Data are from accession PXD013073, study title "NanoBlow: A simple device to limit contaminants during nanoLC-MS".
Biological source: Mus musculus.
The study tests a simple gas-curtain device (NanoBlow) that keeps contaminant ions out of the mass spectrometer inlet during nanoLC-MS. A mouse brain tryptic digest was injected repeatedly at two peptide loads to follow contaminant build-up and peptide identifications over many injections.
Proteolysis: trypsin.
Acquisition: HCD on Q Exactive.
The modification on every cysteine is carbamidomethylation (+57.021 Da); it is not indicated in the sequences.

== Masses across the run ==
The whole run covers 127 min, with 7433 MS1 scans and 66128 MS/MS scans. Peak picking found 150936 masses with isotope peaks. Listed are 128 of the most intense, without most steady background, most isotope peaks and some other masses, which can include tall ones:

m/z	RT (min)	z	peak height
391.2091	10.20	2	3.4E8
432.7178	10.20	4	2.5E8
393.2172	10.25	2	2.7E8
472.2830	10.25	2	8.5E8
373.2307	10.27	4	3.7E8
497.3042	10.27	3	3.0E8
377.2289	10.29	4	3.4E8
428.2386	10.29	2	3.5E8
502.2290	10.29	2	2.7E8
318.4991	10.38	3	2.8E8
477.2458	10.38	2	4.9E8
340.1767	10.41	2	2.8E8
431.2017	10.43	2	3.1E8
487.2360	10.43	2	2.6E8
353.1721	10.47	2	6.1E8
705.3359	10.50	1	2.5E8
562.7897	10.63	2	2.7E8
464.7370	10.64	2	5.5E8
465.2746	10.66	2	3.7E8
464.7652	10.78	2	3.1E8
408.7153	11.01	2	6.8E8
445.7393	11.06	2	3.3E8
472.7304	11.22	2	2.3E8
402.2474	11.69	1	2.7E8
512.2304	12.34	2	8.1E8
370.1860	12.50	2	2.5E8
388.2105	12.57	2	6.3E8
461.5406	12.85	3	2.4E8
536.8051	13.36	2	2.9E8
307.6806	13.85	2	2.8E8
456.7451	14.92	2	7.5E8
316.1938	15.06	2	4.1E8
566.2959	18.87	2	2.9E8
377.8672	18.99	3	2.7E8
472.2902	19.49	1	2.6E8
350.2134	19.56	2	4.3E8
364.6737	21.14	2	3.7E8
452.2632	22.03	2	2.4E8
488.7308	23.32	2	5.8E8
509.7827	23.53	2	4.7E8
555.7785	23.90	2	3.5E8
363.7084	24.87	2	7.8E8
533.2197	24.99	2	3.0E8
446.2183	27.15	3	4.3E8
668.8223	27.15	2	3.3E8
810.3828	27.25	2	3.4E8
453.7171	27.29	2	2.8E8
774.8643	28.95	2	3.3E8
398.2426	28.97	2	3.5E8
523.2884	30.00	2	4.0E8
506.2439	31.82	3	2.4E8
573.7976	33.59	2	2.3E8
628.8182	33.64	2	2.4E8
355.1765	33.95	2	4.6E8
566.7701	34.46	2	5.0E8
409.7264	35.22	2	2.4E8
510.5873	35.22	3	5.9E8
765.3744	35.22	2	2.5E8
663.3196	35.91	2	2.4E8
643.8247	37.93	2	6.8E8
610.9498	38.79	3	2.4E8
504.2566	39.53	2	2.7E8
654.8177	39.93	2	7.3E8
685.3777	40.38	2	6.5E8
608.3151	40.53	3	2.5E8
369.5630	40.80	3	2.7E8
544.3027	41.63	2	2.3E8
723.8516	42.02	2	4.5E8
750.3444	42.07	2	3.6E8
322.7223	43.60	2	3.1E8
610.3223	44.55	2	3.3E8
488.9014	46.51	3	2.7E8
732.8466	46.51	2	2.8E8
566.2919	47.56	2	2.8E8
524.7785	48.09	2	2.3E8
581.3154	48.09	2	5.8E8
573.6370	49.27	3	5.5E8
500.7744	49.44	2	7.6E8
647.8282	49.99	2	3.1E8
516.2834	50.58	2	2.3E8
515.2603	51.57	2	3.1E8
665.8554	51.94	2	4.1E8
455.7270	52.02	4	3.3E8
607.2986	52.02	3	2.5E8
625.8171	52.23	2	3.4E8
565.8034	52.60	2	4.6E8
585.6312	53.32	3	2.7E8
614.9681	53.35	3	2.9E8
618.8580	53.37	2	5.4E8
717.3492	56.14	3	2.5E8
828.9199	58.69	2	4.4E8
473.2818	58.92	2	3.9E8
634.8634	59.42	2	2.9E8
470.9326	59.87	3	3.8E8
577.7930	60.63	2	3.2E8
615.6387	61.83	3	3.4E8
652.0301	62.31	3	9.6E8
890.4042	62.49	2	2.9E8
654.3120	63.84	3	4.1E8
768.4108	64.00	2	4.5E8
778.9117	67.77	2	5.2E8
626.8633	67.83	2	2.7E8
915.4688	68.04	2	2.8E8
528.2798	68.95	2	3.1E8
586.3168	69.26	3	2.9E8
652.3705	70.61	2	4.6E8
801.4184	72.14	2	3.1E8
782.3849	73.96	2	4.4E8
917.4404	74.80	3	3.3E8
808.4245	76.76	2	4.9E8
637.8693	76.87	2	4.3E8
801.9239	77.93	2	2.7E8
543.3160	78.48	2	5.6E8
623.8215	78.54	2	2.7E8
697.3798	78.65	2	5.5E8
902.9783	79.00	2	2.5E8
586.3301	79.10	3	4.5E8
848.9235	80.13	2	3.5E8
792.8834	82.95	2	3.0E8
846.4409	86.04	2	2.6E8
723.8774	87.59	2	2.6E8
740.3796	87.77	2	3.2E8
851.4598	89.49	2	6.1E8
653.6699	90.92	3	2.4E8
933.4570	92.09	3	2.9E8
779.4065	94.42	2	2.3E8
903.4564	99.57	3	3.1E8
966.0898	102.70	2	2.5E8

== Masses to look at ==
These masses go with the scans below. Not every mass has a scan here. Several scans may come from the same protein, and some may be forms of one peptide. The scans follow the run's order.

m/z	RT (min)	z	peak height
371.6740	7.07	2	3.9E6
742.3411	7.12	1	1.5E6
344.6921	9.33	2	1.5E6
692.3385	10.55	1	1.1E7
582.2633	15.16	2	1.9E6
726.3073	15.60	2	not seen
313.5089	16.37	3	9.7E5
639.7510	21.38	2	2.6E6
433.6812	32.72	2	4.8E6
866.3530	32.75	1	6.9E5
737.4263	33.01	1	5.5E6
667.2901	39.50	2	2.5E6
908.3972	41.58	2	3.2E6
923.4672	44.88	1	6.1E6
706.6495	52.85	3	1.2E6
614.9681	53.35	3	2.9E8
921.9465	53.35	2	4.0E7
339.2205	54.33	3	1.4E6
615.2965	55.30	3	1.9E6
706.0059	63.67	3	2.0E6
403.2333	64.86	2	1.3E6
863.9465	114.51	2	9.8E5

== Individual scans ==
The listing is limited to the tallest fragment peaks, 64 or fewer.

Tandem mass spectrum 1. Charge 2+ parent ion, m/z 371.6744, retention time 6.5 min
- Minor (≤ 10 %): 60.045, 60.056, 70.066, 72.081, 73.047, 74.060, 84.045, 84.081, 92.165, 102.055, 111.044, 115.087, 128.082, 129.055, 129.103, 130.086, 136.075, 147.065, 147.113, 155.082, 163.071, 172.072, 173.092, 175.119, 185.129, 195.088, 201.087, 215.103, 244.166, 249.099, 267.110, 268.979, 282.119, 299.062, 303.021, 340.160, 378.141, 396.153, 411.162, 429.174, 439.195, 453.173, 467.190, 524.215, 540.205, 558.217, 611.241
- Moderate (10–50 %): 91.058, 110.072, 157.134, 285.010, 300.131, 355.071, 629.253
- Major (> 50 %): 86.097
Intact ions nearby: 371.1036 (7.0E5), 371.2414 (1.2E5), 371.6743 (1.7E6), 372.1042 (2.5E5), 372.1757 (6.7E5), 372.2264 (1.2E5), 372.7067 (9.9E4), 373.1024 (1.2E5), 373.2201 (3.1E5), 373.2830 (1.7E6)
Peak labels: 163.071 (y2), 300.131 (y3), 429.174 (y4), 558.217 (y5), 629.253 (y6), 185.129 (b2), 282.119 (y3-H2O), 411.162 (y4-H2O), 540.205 (y5-H2O), 611.241 (y6-H2O), 157.134 (a2), 173.092 (int(AE-CO)), 195.088 (int(HG)), 201.087 (int(AE)), 249.099 (int(EH-H2O)), 267.110 (int(EH)), 378.141 (int(EEH-H2O)), 396.153 (int(EEH)), 453.173 (int(EEHG)), 467.190 (int(AEEH)), 60.045 (S immonium), 84.045 (E-H2O immonium), 86.097 (L/I immonium), 102.055 (E immonium), 110.072 (H immonium)
Match: LAEEHGS
Estimated probability: 0.99

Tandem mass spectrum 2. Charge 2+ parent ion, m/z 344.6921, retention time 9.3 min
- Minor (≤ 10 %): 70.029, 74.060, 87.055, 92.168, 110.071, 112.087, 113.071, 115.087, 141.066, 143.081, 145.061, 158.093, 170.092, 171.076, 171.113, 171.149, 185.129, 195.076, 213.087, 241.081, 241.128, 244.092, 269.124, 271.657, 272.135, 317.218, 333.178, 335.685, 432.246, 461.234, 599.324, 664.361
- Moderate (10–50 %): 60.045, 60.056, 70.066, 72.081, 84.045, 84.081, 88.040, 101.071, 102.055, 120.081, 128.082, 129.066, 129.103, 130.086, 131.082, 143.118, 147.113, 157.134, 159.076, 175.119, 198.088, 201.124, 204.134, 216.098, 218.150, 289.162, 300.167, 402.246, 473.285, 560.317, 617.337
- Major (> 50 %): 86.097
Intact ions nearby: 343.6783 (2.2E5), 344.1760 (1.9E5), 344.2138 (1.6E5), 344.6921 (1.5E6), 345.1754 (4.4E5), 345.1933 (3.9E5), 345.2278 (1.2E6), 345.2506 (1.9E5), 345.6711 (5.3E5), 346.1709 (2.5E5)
Peak labels: 175.119 (y1), 289.162 (y2), 402.246 (y3), 473.285 (y4), 560.317 (y5), 617.337 (y6), 129.066 (b2), 216.098 (b3), 158.093 (y1-NH3), 272.135 (y2-NH3), 271.657 (y5-H2O++), 599.324 (y6-H2O), 300.167 (y6-H2O++), 198.088 (b3-H2O), 269.124 (b4-H2O), 101.071 (a2), 335.685 (parent-H2O++), 131.082 (int(SA-CO)), 141.066 (int(SA-H2O)), 145.061 (int(GS)), 157.134 (int(AL-CO)), 159.076 (int(SA)), 185.129 (int(AL)), 60.045 (S immonium), 86.097 (L/I immonium), 87.055 (N immonium), 112.087 (R-NH3 immonium)
Match: AGSALNR
Estimated probability: 0.95

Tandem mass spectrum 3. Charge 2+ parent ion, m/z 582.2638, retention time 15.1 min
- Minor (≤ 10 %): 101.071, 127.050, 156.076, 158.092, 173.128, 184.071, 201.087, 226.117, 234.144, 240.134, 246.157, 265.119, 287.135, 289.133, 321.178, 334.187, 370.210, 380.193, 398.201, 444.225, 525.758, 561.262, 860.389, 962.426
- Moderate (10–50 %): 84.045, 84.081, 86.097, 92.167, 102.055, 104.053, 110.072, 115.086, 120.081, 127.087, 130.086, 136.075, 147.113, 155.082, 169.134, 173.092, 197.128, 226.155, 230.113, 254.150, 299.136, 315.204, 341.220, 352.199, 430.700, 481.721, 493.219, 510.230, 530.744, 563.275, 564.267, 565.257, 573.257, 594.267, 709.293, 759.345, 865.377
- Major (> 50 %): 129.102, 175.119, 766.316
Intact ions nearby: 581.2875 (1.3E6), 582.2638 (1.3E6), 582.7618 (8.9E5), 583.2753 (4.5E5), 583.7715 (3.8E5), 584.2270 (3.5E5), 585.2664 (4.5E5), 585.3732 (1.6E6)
Peak labels: 175.119 (y1), 493.219 (y4), 594.267 (y5), 709.293 (y6), 766.316 (y7), 865.377 (y8), 962.426 (y9), 481.721 (y9++), 510.230 (y10++), 299.136 (b4), 398.201 (b5), 158.092 (y1-NH3), 127.050 (b2-H2O), 184.071 (b3-H2O), 380.193 (b5-H2O), 370.210 (a5), 573.257 (parent-H2O++), 254.150 (int(GPV))
Match: GSGPVGDTGTCR
Estimated probability: 0.99

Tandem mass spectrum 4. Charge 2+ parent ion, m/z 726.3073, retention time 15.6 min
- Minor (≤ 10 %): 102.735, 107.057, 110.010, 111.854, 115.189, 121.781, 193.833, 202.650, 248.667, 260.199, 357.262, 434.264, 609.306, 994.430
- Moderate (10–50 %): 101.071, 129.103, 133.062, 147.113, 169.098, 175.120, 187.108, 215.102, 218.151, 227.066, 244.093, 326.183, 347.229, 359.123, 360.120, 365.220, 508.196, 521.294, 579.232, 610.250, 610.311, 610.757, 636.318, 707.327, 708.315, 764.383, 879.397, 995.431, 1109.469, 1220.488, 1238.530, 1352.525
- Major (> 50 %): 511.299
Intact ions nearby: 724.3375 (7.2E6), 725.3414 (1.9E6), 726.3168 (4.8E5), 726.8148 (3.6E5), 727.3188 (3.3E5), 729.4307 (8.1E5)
Peak labels: 147.113 (y1), 260.199 (y2), 347.229 (y3), 434.264 (y4), 521.294 (y5), 636.318 (y6), 764.383 (y7), 879.397 (y8), 994.430 (y9), 1109.469 (y10), 1352.525 (y12), 215.102 (b2), 129.103 (y1-H2O), 1220.488 (y11-NH3), 610.250 (y11-H2O++), 610.757 (y11-NH3++), 187.108 (a2), 359.123 (int(DQD)), 101.071 (Q immonium)
Match: VDQDDDQDSSSLK
Estimated probability: 0.99

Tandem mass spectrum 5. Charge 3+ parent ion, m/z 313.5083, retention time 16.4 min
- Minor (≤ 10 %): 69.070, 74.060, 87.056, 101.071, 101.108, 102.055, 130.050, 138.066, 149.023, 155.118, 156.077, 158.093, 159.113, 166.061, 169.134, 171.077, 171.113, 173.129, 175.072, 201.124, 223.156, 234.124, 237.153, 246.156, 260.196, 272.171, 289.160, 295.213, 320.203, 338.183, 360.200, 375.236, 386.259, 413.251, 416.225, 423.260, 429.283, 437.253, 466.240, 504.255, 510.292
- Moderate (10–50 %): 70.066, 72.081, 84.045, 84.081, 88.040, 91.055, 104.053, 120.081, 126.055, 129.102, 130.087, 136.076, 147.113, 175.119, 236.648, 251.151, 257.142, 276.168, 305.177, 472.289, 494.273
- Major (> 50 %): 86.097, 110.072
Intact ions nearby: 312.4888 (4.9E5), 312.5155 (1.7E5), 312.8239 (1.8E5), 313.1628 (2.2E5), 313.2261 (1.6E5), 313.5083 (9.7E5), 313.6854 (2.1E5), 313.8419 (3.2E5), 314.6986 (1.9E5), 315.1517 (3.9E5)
Peak labels: 175.119 (y1), 276.168 (y2), 375.236 (y3), 472.289 (y4), 236.648 (y4++), 305.177 (y5++), 158.093 (y1-NH3), 102.055 (a1), 338.183 (int(SLH)), 70.066 (P immonium), 72.081 (V immonium), 74.060 (T immonium), 84.045 (E-H2O immonium), 86.097 (L/I immonium), 110.072 (H immonium)
Match: ESLHPVTR
Estimated probability: 0.99

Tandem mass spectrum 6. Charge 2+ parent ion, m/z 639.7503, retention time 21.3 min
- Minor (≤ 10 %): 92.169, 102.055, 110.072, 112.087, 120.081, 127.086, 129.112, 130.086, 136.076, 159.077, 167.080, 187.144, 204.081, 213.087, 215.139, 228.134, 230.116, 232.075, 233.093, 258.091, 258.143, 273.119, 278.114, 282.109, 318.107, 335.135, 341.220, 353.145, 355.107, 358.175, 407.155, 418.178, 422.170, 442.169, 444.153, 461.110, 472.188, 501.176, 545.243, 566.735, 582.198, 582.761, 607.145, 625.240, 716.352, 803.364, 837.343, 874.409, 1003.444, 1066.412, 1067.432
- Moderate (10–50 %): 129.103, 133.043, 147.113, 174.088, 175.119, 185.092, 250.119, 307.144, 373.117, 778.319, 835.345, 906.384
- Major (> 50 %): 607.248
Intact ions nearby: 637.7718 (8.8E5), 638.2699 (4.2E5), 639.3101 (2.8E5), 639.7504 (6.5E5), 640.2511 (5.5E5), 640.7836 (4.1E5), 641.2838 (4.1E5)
Peak labels: 147.113 (y1), 307.144 (y2), 422.170 (y3), 582.198 (y4), 778.319 (y6), 835.345 (y7), 418.178 (y7++), 906.384 (y8), 1066.412 (y9), 213.087 (b2), 373.117 (b3), 444.153 (b4), 501.176 (b5), 129.103 (y1-H2O), 130.086 (y1-NH3), 355.107 (b3-H2O), 185.092 (a2), 472.188 (int(PVCD)), 133.043 (C(cam) immonium)
Match: DPCAGPVCDCK
Estimated probability: 0.99

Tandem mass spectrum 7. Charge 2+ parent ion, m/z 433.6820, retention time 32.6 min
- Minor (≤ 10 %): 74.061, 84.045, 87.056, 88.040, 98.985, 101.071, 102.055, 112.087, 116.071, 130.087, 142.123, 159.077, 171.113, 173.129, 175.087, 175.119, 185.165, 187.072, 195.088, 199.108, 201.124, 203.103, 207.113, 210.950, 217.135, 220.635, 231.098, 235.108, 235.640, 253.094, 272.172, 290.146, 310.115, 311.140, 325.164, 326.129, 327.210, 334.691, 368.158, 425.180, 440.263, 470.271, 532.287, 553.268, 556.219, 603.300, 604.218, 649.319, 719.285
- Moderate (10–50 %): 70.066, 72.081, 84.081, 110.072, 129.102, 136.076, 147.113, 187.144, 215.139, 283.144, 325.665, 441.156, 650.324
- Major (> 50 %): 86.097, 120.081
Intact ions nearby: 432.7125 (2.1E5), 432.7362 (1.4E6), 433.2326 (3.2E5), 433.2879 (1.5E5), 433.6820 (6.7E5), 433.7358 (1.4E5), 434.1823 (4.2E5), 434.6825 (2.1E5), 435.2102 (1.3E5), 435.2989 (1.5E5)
Peak labels: 116.071 (y1), 231.098 (y2), 368.158 (y3), 425.180 (y4), 556.219 (y5), 719.285 (y6), 311.140 (b2), 283.144 (a2), 310.115 (int(GHD)), 326.129 (int(MGH)), 441.156 (int(MGHD)), 70.066 (P immonium), 88.040 (D immonium), 110.072 (H immonium), 120.081 (F immonium), 136.076 (Y immonium)
Match: FYMGHDP
Estimated probability: 0.99

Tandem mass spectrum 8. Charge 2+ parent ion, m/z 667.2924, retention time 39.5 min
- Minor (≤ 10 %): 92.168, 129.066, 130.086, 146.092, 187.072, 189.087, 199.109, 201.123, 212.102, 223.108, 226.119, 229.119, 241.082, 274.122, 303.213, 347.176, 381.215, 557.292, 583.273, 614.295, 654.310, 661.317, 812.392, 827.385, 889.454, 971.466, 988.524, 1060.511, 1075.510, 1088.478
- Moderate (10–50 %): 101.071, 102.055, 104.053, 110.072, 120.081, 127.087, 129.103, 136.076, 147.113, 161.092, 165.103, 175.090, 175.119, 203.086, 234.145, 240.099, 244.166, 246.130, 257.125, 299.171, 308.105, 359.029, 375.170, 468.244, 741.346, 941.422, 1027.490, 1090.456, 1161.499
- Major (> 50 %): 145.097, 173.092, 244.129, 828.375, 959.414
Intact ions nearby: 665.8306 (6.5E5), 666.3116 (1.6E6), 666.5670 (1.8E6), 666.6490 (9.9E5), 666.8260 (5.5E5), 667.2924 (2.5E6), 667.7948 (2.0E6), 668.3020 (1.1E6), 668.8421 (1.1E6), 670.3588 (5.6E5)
Peak labels: 147.113 (y1), 234.145 (y2), 381.215 (y3), 468.244 (y4), 583.273 (y5), 654.310 (y6), 741.346 (y7), 828.375 (y8), 959.414 (y9), 1090.456 (y10), 1161.499 (y11), 173.092 (b2), 244.129 (b3), 375.170 (b4), 129.103 (y1-H2O), 130.086 (y1-NH3), 226.119 (b3-H2O), 145.097 (a2), 347.176 (a4), 175.090 (int(AM-CO)), 187.072 (int(AD)), 203.086 (int(AM)), 274.122 (int(AAM)), 104.053 (M immonium), 120.081 (F immonium)
Match: TAAMMSSADSFSK
Estimated probability: 0.99

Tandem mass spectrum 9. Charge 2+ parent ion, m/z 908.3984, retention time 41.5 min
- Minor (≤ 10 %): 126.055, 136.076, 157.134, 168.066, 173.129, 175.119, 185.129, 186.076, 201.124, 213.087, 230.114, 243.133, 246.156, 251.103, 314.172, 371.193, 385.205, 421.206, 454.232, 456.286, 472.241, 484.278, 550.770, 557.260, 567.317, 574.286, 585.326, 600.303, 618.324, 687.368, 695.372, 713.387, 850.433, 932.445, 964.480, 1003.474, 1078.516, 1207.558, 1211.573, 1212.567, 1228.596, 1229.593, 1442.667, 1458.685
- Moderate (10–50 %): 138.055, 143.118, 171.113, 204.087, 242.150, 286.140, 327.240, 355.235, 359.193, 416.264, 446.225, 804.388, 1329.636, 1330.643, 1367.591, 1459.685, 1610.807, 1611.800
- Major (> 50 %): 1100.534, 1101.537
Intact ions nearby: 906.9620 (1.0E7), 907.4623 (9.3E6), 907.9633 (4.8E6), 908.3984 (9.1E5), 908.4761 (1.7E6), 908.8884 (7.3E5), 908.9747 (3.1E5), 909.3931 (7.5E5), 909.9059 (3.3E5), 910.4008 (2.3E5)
Peak labels: 359.193 (y3), 446.225 (y4), 574.286 (y5), 687.368 (y6), 850.433 (y7), 964.480 (y8), 1078.516 (y9), 1207.558 (y10), 1367.591 (y11), 171.113 (b2), 286.140 (b3), 557.260 (y5-NH3), 143.118 (a2), 136.076 (Y immonium)
Match: VADYCENNYIQSPDK
Estimated probability: 0.99
Probable co-eluting peptide: AVAIETQPAQGESDAVAR (2+, m/z 906.97): 175.119 (y1), 242.150 (b3), 246.156 (y2), 355.235 (b4), 416.264 (y4), 484.278 (b5), 585.326 (b6), 618.324 (y6), 713.387 (b7), 804.388 (y8), 932.445 (y9), 1100.534 (y11), 1228.596 (y12), 1329.636 (y13), 1458.685 (y14)

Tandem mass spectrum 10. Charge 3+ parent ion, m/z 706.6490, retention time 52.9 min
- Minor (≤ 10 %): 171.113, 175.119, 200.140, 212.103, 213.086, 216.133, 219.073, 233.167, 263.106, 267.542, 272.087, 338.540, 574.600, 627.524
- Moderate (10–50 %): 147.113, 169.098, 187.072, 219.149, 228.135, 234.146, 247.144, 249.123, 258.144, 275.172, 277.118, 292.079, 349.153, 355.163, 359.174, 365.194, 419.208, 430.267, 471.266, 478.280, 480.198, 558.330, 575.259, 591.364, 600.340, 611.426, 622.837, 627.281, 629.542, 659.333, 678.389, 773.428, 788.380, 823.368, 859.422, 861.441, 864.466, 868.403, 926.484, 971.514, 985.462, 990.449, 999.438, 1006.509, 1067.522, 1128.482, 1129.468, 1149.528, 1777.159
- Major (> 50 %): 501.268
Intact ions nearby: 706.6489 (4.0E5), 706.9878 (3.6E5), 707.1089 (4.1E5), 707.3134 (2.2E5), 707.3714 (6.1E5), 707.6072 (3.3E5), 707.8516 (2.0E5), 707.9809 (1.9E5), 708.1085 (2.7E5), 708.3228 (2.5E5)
Peak labels: 147.113 (y1), 234.146 (y2), 430.267 (y4), 659.333 (y6), 788.380 (y7), 859.422 (y8), 990.449 (y9), 171.113 (b2), 258.144 (b3), 868.403 (b8), 999.438 (b9), 1128.482 (b10), 216.133 (y2-H2O)
Match: AVSMHEVNMEMAENDPVSK
Estimated probability: 0.99
Probable co-eluting peptide: LGHGLLSGEYSKPALESGDGEQVPEQK (4+, m/z 707.11): 275.172 (y2), 365.194 (b4), 478.280 (b5), 501.268 (y4), 591.364 (b6), 600.340 (y5)

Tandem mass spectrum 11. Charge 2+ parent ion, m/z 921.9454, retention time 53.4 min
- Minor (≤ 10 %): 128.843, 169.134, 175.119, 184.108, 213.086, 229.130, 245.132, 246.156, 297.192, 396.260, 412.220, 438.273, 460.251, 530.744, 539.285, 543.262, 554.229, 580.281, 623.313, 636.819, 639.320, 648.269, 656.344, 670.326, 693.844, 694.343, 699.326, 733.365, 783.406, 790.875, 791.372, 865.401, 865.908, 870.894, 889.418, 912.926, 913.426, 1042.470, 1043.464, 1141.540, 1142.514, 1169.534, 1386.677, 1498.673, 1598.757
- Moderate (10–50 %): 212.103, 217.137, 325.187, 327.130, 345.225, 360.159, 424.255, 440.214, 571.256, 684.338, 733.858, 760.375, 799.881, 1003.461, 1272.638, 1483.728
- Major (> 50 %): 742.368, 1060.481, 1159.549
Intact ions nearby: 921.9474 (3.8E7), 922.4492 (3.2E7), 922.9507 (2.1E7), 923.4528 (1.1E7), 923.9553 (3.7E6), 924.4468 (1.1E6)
Peak labels: 175.119 (y1), 246.156 (y2), 345.225 (y3), 460.251 (y4), 623.313 (y5), 760.375 (y6), 889.418 (y7), 1003.461 (y8), 1060.481 (y9), 530.744 (y9++), 1159.549 (y10), 580.281 (y10++), 1272.638 (y11), 636.819 (y11++), 1386.677 (y12), 693.844 (y12++), 1483.728 (y13), 742.368 (y13++), 1598.757 (y14), 799.881 (y14++), 865.401 (y15++), 245.132 (b2), 360.159 (b3), 571.256 (b5), 684.338 (b6), 783.406 (b7), 1498.673 (b13), 229.130 (y2-NH3), 1042.470 (y9-H2O), 1043.464 (y9-NH3), 1141.540 (y10-H2O), 1142.514 (y10-NH3), 733.365 (y13-H2O++), 733.858 (y13-NH3++), 790.875 (y14-H2O++), 791.372 (y14-NH3++), 554.229 (b5-NH3), 217.137 (a2), 543.262 (a5), 656.344 (a6), 913.426 (parent-NH3++), 184.108 (int(PN-CO)), 212.103 (int(PN)), 213.086 (int(DP)), 325.187 (int(PNI)), 327.130 (int(DPN)), 424.255 (int(PNIV)), 440.214 (int(DPNI)), 694.343 (y12++ isotope), 865.908 (y15++ isotope)
Match: IMDPNIVGNEHYDVAR
Estimated probability: 0.99

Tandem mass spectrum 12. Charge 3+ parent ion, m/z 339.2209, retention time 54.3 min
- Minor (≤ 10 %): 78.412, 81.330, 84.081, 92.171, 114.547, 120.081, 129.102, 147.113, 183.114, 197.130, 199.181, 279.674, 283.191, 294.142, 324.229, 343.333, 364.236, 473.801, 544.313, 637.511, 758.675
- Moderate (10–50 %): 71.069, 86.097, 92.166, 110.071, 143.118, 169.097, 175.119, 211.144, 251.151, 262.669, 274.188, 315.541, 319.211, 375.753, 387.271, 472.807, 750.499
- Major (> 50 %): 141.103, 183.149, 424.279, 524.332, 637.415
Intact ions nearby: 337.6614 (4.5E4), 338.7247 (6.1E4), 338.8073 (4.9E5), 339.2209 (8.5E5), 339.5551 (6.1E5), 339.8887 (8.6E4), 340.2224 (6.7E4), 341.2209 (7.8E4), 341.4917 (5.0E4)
Peak labels: 175.119 (y1), 274.188 (y2), 387.271 (y3), 524.332 (y4), 262.669 (y4++), 637.415 (y5), 319.211 (y5++), 750.499 (y6), 375.753 (y6++), 424.279 (y7++), 283.191 (y7+++), 472.807 (y8++), 315.541 (y8+++), 169.097 (b2), 141.103 (a2), 183.149 (int(PL-CO)), 211.144 (int(PL)), 251.151 (int(LH)), 324.229 (int(PLL)), 364.236 (int(LLH)), 86.097 (L/I immonium), 110.071 (H immonium)
Match: APPLLHLVR
Estimated probability: 0.99

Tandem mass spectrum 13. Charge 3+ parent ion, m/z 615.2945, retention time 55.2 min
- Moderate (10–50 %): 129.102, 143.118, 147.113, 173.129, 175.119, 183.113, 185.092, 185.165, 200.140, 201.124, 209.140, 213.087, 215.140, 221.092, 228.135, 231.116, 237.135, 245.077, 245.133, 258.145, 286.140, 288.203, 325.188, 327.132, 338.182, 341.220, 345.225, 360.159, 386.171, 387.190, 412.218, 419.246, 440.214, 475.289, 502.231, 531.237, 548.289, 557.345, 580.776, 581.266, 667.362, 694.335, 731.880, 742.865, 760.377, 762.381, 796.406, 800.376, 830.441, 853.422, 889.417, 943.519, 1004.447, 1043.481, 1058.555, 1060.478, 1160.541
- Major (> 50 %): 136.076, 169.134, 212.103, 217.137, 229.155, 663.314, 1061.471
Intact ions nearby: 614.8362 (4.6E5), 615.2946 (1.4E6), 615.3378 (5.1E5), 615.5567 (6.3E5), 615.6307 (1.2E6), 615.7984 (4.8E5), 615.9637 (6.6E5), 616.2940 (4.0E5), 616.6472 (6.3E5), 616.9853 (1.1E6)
Relative to scan 11, the neutral mass is about 0.99 Da heavier. The peaks in common include scan 11's b2, b3, y1, y3, y6 and y7. Shifted by that mass, divided by the ion's charge: scan 11's y8 to 1004.447, y9 to 1061.471, y9++ to 531.237, y10 to 1160.541, y10++ to 580.776.
Peak labels: 175.119 (y1), 345.225 (y3), 760.377 (y6), 889.417 (y7), 1004.447 (y8), 1061.471 (y9), 531.237 (y9++), 1160.541 (y10), 580.776 (y10++), 694.335 (y12++), 742.865 (y13++), 800.376 (y14++), 245.133 (b2), 360.159 (b3), 217.137 (a2), 286.140 (int(DVA)), 325.188 (int(PNI)), 327.132 (int(DPN)), 440.214 (int(DPNI)), 136.076 (Y immonium)
Match: IMDPNIVGN(deam)EHYDVAR
Estimated probability: 0.99

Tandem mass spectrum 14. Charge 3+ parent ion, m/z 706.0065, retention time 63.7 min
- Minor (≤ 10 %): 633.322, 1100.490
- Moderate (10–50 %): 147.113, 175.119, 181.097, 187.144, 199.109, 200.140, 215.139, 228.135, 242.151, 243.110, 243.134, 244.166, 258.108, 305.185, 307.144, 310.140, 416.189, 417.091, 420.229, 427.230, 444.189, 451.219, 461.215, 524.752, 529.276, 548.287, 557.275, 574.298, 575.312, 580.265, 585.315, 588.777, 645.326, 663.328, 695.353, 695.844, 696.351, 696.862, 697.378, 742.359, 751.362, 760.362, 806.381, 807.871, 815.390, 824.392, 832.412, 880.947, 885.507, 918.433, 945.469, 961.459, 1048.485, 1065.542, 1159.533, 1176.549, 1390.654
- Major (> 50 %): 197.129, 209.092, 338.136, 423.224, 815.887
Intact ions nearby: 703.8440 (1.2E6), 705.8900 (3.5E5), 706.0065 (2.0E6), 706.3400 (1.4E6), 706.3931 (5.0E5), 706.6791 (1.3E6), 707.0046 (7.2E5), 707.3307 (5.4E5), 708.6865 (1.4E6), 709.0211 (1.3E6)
Peak labels: 147.113 (y1), 307.144 (y2), 420.229 (y3), 548.287 (y4), 695.353 (y5), 832.412 (y6), 961.459 (y7), 1048.485 (y8), 524.752 (y8++), 1176.549 (y9), 588.777 (y9++), 645.326 (y10++), 1390.654 (y11), 695.844 (y11++), 760.362 (y12++), 824.392 (y13++), 880.947 (y14++), 945.469 (y15++), 815.390 (y6-NH3), 1159.533 (y9-NH3), 751.362 (y12-H2O++), 815.887 (y13-NH3++), 209.092 (b2-H2O), 338.136 (b3-H2O), 451.219 (b4-H2O), 580.265 (b5-NH3), 199.109 (a2), 187.144 (int(TL-CO)), 197.129 (int(TL-H2O)), 215.139 (int(TL)), 242.151 (int(IQ)), 243.134 (int(EI)), 258.108 (int(QE)), 696.351 (y11++ isotope)
Match: EPEIQETLQSEHFQLCK
Estimated probability: 0.99

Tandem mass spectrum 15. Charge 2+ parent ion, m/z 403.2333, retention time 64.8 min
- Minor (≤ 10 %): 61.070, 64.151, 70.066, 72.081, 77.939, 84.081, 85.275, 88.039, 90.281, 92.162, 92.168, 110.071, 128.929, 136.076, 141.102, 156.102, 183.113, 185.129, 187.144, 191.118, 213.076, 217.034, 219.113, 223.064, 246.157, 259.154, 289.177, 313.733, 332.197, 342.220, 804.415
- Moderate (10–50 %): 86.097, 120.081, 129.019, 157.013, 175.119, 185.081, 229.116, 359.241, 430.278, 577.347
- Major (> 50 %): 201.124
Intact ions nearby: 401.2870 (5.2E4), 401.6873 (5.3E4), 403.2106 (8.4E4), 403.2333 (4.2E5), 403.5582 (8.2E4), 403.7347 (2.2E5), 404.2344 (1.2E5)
Peak labels: 175.119 (y1), 246.157 (y2), 359.241 (y3), 430.278 (y4), 577.347 (y5), 289.177 (y5++), 229.116 (b2), 88.039 (a1), 201.124 (a2), 185.129 (int(AL)), 191.118 (int(FA-CO)), 219.113 (int(FA)), 332.197 (int(LFA)), 86.097 (L/I immonium), 120.081 (F immonium)
Match: DLFALAR
Estimated probability: 0.99

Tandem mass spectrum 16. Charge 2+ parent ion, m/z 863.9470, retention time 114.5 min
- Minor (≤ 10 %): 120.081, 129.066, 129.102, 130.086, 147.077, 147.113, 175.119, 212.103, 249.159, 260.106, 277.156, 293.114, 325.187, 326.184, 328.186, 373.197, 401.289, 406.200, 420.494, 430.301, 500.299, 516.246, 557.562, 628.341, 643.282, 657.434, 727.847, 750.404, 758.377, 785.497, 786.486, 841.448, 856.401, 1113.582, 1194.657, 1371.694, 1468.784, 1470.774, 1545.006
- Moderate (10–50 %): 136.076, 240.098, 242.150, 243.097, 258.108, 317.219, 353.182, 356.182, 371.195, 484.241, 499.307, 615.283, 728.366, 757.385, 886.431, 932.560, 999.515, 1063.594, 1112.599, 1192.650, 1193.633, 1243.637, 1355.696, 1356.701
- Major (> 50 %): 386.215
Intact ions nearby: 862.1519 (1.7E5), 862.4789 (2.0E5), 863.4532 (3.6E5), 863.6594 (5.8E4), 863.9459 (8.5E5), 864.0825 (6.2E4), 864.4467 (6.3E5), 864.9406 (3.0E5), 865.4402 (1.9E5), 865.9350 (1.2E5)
Peak labels: 175.119 (y1), 386.215 (y4), 628.341 (y6), 757.385 (y7), 886.431 (y8), 999.515 (y9), 1112.599 (y10), 1243.637 (y11), 1371.694 (y12), 243.097 (b2), 356.182 (b3), 484.241 (b4), 615.283 (b5), 728.366 (b6), 841.448 (b7), 328.186 (a3), 212.103 (int(PGG)), 242.150 (int(LQ)), 260.106 (int(QM)), 325.187 (int(IPGG)), 353.182 (int(ELQ-H2O)), 371.195 (int(ELQ))
Match: (ac)-AELQMLLEEEIPGGR
Estimated probability: 0.99

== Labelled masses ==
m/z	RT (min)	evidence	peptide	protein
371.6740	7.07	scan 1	LAEEHGS	Atp5f1b
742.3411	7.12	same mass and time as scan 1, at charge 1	LAEEHGS	Atp5f1b
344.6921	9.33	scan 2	AGSALNR	Aco2
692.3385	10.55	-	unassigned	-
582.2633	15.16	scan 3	GSGPVGDTGTCR	Mindy2
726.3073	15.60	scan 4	VDQDDDQDSSSLK	Rnf214
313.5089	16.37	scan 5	ESLHPVTR	Rnf214
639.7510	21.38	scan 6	DPCAGPVCDCK	Cacna2d1
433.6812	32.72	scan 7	FYMGHDP	Ndufa6
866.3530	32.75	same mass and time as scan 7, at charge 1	FYMGHDP	Ndufa6
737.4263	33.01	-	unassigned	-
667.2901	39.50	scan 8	TAAMMSSADSFSK	Stxbp5
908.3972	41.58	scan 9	VADYCENNYIQSPDK	Abi2
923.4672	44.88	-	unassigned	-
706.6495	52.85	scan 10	AVSMHEVNMEMAENDPVSK	Slc8a1
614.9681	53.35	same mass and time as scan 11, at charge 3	IMDPNIVGNEHYDVAR	Atp5f1b
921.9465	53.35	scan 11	IMDPNIVGNEHYDVAR	Atp5f1b
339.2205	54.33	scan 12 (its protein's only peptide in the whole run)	APPLLHLVR	Ptpn5 (rests on one peptide)
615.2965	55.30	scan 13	IMDPNIVGN(deam)EHYDVAR	Atp5f1b
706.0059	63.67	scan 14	EPEIQETLQSEHFQLCK	Stxbp5
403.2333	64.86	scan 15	DLFALAR	Afg3l2
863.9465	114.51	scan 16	(ac)-AELQMLLEEEIPGGR	Abi2

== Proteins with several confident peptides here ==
- Scans 1, 11 and 13: 2 peptides of ATP synthase F(1) complex catalytic subunit beta, mitochondrial (Atp5f1b, P56480). These scans cover residues 407-422 and 523-529 of its 529 residues.
- Scans 4 and 5: 2 peptides of RING finger protein 214 (Rnf214, Q8BFU3). These scans cover residues 126-133 and 186-198 of its 668 residues.
- Scans 8 and 14: 2 peptides of Syntaxin-binding protein 5 (Stxbp5, Q8K400). These scans cover residues 35-51 and 1123-1135 of its 1152 residues.
- Scans 9 and 16: 2 peptides of Abl interactor 2 (Abi2, P62484). These scans cover residues 2-16 and 29-43 of its 446 residues.